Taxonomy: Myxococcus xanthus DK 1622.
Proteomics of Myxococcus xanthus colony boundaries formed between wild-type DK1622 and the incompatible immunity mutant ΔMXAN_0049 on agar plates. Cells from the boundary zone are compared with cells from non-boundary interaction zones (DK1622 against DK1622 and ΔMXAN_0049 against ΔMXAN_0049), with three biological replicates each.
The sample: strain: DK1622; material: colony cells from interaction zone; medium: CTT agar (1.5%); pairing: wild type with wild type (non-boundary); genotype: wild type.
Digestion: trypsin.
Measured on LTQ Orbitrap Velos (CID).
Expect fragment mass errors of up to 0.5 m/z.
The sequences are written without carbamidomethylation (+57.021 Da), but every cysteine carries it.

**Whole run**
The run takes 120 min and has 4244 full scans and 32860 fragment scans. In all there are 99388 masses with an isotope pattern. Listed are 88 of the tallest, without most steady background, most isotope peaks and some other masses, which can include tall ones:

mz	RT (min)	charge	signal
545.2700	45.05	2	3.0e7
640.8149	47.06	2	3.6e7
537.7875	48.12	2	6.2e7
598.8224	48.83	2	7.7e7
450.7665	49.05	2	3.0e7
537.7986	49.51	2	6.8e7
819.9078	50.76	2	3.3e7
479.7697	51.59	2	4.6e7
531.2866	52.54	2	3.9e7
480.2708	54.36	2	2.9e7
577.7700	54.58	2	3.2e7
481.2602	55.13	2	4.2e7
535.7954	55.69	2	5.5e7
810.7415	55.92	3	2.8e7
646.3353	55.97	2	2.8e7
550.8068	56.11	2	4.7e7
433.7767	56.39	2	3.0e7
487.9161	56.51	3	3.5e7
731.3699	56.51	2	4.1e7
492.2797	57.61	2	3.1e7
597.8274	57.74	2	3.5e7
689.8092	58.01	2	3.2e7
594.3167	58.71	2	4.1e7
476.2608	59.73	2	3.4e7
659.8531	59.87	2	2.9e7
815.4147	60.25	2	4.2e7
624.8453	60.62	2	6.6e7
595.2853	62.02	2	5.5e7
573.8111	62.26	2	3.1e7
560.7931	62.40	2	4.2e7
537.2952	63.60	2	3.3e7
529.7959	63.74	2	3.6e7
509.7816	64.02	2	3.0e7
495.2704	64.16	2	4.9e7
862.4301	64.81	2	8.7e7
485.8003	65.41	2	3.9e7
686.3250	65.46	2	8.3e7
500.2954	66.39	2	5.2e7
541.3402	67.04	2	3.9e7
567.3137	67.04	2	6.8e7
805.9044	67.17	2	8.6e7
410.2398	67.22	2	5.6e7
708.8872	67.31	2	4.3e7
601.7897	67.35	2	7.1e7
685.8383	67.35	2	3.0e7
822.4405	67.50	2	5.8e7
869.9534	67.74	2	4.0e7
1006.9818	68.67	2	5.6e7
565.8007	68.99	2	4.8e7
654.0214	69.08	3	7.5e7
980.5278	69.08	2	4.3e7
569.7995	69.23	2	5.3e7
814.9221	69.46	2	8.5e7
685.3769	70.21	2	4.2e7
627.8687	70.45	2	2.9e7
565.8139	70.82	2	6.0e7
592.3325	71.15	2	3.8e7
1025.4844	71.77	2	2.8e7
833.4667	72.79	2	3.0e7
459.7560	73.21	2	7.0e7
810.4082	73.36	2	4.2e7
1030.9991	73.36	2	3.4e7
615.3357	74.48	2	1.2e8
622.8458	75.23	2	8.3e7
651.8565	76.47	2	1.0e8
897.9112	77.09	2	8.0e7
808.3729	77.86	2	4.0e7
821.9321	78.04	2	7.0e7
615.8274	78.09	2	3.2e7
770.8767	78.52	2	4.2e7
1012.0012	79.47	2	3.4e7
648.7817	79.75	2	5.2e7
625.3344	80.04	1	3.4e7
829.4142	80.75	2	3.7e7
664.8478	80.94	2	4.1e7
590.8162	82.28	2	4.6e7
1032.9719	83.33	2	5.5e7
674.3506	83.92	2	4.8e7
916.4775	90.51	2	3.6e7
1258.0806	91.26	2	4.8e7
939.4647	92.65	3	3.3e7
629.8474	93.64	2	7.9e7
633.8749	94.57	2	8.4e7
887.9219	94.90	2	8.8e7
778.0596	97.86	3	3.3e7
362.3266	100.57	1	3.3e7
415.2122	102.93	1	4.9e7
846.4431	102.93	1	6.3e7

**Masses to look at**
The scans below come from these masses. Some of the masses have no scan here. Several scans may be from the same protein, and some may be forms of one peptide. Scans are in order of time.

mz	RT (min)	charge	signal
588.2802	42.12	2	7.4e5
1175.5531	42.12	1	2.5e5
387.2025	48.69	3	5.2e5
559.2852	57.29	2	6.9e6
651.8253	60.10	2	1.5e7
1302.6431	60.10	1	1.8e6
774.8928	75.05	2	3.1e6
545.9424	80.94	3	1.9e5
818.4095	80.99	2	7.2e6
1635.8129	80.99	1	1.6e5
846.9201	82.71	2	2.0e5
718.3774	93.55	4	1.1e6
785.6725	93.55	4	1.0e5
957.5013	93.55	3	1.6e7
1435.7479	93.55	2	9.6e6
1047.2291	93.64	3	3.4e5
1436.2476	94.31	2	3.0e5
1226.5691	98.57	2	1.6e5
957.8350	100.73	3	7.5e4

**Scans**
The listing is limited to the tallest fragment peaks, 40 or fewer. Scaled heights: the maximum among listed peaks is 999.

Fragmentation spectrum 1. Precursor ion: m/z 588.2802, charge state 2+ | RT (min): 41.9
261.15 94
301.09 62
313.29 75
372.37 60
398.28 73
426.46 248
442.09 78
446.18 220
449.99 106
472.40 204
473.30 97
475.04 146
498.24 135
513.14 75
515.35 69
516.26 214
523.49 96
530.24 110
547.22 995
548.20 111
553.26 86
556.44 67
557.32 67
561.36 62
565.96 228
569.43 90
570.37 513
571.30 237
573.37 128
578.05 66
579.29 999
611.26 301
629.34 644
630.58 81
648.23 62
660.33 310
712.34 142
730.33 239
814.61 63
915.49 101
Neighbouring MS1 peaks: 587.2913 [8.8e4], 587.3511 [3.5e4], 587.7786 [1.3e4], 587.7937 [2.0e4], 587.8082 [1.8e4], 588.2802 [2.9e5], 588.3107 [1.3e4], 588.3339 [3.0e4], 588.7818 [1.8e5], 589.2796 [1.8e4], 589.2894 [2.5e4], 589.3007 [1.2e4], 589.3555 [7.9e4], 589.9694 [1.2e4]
Best hit: EEGTVITGQNQ [fairly confident]
Source protein: TonB-dependent transporter Oar (oar, P38370)
Labelled peaks:
  261.15 y2
  446.18 y4
  547.22 y5
  660.33 y6
  516.26 b5
  629.34 b6
  730.33 b7
  915.49 b9
  530.24 y5-NH3
  498.24 b5-H2O
  611.26 b6-H2O
  712.34 b7-H2O
  579.29 precursor-H2O++
  548.20 y5 isotope

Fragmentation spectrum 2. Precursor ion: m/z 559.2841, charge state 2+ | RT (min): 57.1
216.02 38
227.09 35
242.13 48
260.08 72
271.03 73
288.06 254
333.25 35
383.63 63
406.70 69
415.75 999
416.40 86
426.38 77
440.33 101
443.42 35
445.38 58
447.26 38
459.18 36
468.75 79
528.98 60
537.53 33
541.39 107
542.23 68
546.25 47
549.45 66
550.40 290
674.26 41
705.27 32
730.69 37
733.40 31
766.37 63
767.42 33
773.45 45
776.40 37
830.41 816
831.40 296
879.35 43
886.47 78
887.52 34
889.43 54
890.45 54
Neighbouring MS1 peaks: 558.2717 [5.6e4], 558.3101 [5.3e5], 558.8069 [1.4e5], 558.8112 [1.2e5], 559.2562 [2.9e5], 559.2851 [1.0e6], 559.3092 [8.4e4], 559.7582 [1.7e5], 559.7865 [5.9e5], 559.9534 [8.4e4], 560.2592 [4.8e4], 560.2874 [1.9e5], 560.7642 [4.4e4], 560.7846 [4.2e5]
Best hit: WTPGTLEGTR [tentative]
Source protein: TonB-dependent transporter Oar (oar, P38370), if the peptide is right
Labelled peaks:
  333.25 y3
  733.40 y7
  830.41 y8
  415.75 y8++
  288.06 b2
  260.08 a2
  550.40 precursor-H2O++
  831.40 y8 isotope

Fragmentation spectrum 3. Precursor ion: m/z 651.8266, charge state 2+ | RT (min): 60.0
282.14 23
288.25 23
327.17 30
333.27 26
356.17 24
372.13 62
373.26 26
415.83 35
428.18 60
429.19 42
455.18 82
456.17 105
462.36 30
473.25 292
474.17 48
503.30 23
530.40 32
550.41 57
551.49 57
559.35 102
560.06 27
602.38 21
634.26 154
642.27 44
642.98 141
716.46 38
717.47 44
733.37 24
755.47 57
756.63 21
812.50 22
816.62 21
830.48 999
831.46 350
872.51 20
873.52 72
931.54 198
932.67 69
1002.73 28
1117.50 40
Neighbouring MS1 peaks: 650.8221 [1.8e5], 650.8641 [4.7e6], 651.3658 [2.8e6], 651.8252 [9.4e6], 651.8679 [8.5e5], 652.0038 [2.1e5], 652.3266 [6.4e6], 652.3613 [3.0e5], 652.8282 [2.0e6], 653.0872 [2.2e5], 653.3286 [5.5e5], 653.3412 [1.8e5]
Best hit: ANWTPGTLEGTR [confident]
Source protein: TonB-dependent transporter Oar (oar, P38370)
Labelled peaks:
  333.27 y3
  462.36 y4
  733.37 y7
  830.48 y8
  415.83 y8++
  931.54 y9
  1117.50 y10
  559.35 y10++
  372.13 b3
  473.25 b4
  716.46 y7-NH3
  812.50 y8-H2O
  455.18 b4-H2O
  456.17 b4-NH3
  642.98 precursor-H2O++
  474.17 b4 isotope
  831.46 y8 isotope
  932.67 y9 isotope

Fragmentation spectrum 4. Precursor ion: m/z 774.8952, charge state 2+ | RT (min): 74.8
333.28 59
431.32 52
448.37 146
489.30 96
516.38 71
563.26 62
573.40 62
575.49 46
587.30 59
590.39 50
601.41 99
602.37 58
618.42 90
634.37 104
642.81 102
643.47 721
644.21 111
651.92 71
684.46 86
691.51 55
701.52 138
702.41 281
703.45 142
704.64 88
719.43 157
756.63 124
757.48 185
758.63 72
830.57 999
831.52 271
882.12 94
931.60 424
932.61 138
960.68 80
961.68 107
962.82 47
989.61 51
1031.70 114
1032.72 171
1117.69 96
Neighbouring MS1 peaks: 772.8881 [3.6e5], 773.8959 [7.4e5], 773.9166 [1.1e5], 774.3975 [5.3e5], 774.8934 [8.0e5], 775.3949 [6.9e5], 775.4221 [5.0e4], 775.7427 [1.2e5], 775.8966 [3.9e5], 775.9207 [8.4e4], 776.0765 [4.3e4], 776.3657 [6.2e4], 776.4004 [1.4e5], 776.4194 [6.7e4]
Against scan 3, this peptide measures about 246.14 Da heavier. Shared peaks include that scan's y3, y8, y9 and y10. Moved by the same mass: that scan's b3 to 618.42 (b5 here), b4 to 719.43 (b6 here).
Best hit: VFANWTPGTLEGTR [fairly confident]
Source protein: TonB-dependent transporter Oar (oar, P38370)
Labelled peaks:
  333.28 y3
  575.49 y5
  830.57 y8
  931.60 y9
  1117.69 y10
  651.92 y12++
  618.42 b5
  719.43 b6
  601.41 b5-NH3
  701.52 b6-H2O
  702.41 b6-NH3
  590.39 a5
  691.51 a6
  703.45 b6-NH3 isotope
  831.52 y8 isotope
  932.61 y9 isotope

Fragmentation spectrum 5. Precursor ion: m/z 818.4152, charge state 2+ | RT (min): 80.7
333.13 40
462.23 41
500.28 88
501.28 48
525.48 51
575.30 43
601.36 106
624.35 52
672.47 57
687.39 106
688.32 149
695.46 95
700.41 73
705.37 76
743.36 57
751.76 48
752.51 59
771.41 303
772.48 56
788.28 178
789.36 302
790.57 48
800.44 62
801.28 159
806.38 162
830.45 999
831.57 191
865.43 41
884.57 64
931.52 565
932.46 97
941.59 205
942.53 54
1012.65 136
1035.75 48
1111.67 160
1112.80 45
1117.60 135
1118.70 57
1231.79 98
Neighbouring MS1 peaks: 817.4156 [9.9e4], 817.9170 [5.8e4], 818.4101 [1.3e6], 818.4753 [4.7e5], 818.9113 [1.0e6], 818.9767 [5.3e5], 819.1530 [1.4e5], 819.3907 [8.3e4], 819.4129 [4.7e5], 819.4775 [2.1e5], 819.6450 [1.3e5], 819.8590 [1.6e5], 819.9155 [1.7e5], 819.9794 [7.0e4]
Relative to scan 4, this peptide measures about 87.04 Da heavier. Shared peaks include scan 4's y3, y5, y8, y9 and y10. Moved by the same mass: scan 4's b5 to 705.37 (b6 here), b6 to 806.38 (b7 here).
Best hit: SVFANWTPGTLEGTR [confident]
Source protein: TonB-dependent transporter Oar (oar, P38370)
Labelled peaks:
  333.13 y3
  462.23 y4
  575.30 y5
  830.45 y8
  931.52 y9
  1117.60 y10
  1231.79 y11
  705.37 b6
  806.38 b7
  687.39 b6-H2O
  688.32 b6-NH3
  788.28 b7-H2O
  789.36 b7-NH3
  831.57 y8 isotope
  932.46 y9 isotope
  1118.70 y10 isotope

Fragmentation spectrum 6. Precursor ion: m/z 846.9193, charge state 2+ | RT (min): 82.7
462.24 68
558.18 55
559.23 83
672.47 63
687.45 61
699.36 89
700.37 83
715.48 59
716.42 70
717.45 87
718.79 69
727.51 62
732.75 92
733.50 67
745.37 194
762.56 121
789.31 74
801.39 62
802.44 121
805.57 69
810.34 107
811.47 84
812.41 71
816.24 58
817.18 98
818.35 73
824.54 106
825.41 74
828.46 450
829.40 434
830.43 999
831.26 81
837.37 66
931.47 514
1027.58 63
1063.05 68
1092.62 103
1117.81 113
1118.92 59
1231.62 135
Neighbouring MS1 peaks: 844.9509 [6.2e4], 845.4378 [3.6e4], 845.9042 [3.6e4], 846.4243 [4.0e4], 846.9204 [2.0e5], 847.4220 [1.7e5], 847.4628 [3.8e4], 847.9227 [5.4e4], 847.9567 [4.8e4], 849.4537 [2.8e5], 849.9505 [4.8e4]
Relative to scan 5, the neutral mass is about 57.01 Da heavier. The peaks in common include scan 5's y8 and y9. Shifted by that mass: scan 5's b6 to 762.56 (b7 here).
Best hit: GSVFANWTPGTLEGTR [confident]
Source protein: TonB-dependent transporter Oar (oar, P38370)
Labelled peaks:
  830.43 y8
  931.47 y9
  762.56 b7
  715.48 y7-H2O
  558.18 b6-H2O
  559.23 b6-NH3
  745.37 b7-NH3
  1231.62 y11 or b12
  831.26 y8 isotope

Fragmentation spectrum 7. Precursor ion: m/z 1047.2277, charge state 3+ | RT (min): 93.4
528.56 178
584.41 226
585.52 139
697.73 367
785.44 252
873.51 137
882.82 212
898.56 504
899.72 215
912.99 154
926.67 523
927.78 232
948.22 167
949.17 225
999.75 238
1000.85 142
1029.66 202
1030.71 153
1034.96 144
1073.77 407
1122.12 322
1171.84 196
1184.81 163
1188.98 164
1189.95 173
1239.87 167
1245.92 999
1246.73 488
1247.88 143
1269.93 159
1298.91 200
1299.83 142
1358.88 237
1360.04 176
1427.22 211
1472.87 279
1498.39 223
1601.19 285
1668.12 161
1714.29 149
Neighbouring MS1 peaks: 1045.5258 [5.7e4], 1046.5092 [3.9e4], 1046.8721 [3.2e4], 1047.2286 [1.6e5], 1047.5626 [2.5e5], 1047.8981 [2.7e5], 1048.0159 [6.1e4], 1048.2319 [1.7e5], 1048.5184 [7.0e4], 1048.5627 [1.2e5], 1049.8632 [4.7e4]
Best hit: IREEGTVITGQNQLQNLGDFGATLGGPILK [confident]
Source protein: TonB-dependent transporter Oar (oar, P38370)
Labelled peaks:
  584.41 y6
  697.73 y7
  926.67 y10
  1073.77 y11
  1188.98 y12
  1245.92 y13
  1358.88 y14
  1472.87 y15
  1601.19 y16
  1714.29 y17
  528.56 b4
  785.44 b7
  898.56 b8
  999.75 b9
  1184.81 b11
  1298.91 b12
  1668.12 b15
  948.22 b17++
  882.82 b16-H2O++
  1171.84 b22++ or y12-NH3
  899.72 b8 isotope
  927.78 y10 isotope
  1000.85 b9 isotope
  1246.73 y13 isotope
  1299.83 b12 isotope
  1360.04 y14 isotope

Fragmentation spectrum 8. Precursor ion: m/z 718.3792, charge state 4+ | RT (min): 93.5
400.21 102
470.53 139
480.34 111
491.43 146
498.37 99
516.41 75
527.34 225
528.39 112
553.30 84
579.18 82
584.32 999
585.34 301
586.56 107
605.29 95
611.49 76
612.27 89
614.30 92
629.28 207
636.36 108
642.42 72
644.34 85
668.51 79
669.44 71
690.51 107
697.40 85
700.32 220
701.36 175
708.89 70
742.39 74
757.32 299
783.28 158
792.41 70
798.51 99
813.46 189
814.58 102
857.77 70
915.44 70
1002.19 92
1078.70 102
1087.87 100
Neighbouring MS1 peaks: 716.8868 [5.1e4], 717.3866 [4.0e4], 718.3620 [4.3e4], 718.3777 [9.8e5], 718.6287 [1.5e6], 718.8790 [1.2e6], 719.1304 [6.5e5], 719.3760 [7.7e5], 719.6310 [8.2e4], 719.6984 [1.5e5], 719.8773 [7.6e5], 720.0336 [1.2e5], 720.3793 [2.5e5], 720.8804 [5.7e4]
Against scan 7, this peptide measures about 269.17 Da lighter. Shared peaks include scan 7's y6 and y7. Shifted by that mass, divided by the ion's charge: that scan's b7 to 516.41 (b5 here), b8 to 629.28 (b6 here), b11 to 915.44 (b9 here), b17++ to 813.46 (b15++ here).
Best hit: EEGTVITGQNQLQNLGDFGATLGGPILK [fairly confident]
Source protein: TonB-dependent transporter Oar (oar, P38370)
Labelled peaks:
  527.34 y5
  584.32 y6
  697.40 y7
  798.51 y8
  857.77 y17++
  516.41 b5
  629.28 b6
  915.44 b9
  757.32 b14++
  813.46 b15++
  1078.70 b21-H2O++
  585.34 y6 isotope

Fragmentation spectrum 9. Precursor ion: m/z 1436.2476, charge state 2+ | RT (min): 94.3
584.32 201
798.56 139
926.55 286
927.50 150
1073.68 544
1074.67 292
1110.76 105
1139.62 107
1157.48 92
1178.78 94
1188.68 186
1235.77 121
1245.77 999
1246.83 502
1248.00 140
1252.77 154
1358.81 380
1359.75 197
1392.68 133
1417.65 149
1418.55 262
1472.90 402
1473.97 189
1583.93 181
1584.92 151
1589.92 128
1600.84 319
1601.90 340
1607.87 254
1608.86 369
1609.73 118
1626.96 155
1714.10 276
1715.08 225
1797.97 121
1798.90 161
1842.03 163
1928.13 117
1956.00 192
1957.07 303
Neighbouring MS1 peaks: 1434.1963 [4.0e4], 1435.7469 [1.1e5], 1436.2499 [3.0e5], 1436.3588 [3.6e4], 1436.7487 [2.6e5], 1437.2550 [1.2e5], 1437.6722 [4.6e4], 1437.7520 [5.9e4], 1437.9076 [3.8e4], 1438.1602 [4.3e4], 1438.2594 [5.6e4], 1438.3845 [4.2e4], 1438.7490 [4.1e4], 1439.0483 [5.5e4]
Best hit: EEGTVITGQNQLQ[Deamidated]NLGDFGATLGGPILK [tentative] / EEGTVITGQNQLQN[Deamidated]LGDFGATLGGPILK [doubtful] / EEGTVITGQNQLQNLGDFGATLGGPILK picked at isotope +1 [doubtful]
Source protein: TonB-dependent transporter Oar (oar, P38370)
Labelled peaks (first sequence):
  584.32 y6
  798.56 y8
  926.55 y10
  1073.68 y11
  1188.68 y12
  1245.77 y13
  1358.81 y14
  1472.90 y15
  1601.90 y16
  1957.07 y19
  1178.78 y23++
  1157.48 b11
  1626.96 b15
  1798.90 b17
  1583.93 y16-H2O
  1139.62 b11-H2O
  1252.77 b12-H2O
  1608.86 b15-H2O
  927.50 y10 isotope
  1074.67 y11 isotope
  1246.83 y13 isotope
  1359.75 y14 isotope
  1473.97 y15 isotope
  1584.92 y16-H2O isotope
  1609.73 b15-H2O isotope

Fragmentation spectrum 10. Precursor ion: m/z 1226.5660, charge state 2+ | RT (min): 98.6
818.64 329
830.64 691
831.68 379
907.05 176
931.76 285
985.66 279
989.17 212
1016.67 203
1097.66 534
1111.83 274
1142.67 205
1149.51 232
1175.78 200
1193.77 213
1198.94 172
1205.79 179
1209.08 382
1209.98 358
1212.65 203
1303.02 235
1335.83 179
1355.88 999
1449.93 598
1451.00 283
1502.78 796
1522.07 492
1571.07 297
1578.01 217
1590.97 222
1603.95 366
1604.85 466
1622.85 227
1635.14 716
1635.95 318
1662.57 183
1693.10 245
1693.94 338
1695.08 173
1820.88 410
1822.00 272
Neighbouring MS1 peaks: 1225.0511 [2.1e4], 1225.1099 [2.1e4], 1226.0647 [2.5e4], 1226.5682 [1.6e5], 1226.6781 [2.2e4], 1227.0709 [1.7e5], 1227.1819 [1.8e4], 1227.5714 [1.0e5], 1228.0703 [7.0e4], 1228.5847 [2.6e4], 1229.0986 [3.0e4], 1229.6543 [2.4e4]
Relative to scan 5, this peptide measures about 816.30 Da heavier. The peaks in common include that scan's y8 and y9. Moved by the same mass: that scan's b7 to 1622.85 (b15 here).
Best hit: SGSN[Deamidated]EFHGSVFANWTPGTLEGTR [tentative] / SGSNEFHGSVFANWTPGTLEGTR picked at isotope +1 [doubtful]
Source protein: TonB-dependent transporter Oar (oar, P38370), if the peptide is right
Labelled peaks (first sequence):
  830.64 y8
  931.76 y9
  1303.02 y12
  1449.93 y13
  818.64 y15++
  1693.10 y16
  989.17 y18++
  1335.83 b13
  1622.85 b15
  985.66 b10-H2O
  1604.85 b15-H2O
  1193.77 a12
  831.68 y8 isotope
  1451.00 y13 isotope

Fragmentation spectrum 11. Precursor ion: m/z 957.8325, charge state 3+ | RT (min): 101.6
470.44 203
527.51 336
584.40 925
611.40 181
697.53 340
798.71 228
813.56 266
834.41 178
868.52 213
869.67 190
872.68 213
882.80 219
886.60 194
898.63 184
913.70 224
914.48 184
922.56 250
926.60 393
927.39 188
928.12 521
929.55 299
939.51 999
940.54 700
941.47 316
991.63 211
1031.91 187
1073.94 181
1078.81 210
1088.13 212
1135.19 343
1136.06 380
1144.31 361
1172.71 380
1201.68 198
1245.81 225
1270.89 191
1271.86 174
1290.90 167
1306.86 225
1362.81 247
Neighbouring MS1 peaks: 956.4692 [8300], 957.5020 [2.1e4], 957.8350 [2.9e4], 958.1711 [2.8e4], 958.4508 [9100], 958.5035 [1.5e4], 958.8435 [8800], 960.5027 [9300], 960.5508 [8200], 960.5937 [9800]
Best hit: EEGTVITGQNQLQNLGDFGATLGGPILK picked at isotope +1 [tentative] / EEGTVITGQN[Deamidated]QLQNLGDFGATLGGPILK [doubtful] / EEGTVITGQNQLQN[Deamidated]LGDFGATLGGPILK [doubtful] / EEGTVITGQNQLQ[Deamidated]NLGDFGATLGGPILK [doubtful]
Source protein: TonB-dependent transporter Oar (oar, P38370), if the peptide is right
Labelled peaks (first sequence):
  470.44 y4
  527.51 y5
  584.40 y6
  697.53 y7
  798.71 y8
  926.60 y10
  1073.94 y11
  1245.81 y13
  1270.89 b12
  813.56 b15++
  1144.31 b22++
  1172.71 b23++
  611.40 b6-H2O
  898.63 b9-NH3
  1078.81 b21-H2O++
  1135.19 b22-H2O++
  1271.86 b12 isotope

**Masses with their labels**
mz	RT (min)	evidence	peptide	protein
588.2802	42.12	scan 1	EEGTVITGQNQ	oar
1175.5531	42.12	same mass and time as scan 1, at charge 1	EEGTVITGQNQ	oar
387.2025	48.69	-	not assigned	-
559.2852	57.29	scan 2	WTPGTLEGTR (uncertain)	oar, if the peptide is right
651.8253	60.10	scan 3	ANWTPGTLEGTR	oar
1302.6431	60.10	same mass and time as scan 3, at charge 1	ANWTPGTLEGTR	oar
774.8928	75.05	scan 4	VFANWTPGTLEGTR	oar
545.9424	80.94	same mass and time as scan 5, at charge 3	SVFANWTPGTLEGTR	oar
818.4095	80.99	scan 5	SVFANWTPGTLEGTR	oar
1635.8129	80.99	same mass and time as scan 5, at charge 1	SVFANWTPGTLEGTR	oar
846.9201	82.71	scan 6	GSVFANWTPGTLEGTR	oar
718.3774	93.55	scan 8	EEGTVITGQNQLQNLGDFGATLGGPILK	oar
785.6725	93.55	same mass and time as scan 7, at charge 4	IREEGTVITGQNQLQNLGDFGATLGGPILK	oar
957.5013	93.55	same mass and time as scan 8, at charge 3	EEGTVITGQNQLQNLGDFGATLGGPILK	oar
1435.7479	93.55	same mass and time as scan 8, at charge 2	EEGTVITGQNQLQNLGDFGATLGGPILK	oar
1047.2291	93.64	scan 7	IREEGTVITGQNQLQNLGDFGATLGGPILK	oar
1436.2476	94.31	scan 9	EEGTVITGQNQLQ[Deamidated]NLGDFGATLGGPILK (modification uncertain)	oar
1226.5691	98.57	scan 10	SGSN[Deamidated]EFHGSVFANWTPGTLEGTR (uncertain)	oar, if the peptide is right
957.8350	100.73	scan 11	EEGTVITGQNQLQNLGDFGATLGGPILK picked at isotope +1 (only a guess)	oar, if the peptide is right

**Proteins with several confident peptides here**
- Scans 1, 3, 4, 5, 6, 7, 8 and 9: 7 peptides of TonB-dependent transporter Oar (oar, P38370). These scans cover residues 251-266 and 269-298 of its 1061 residues. Scans 2, 10 and 11 may belong here too.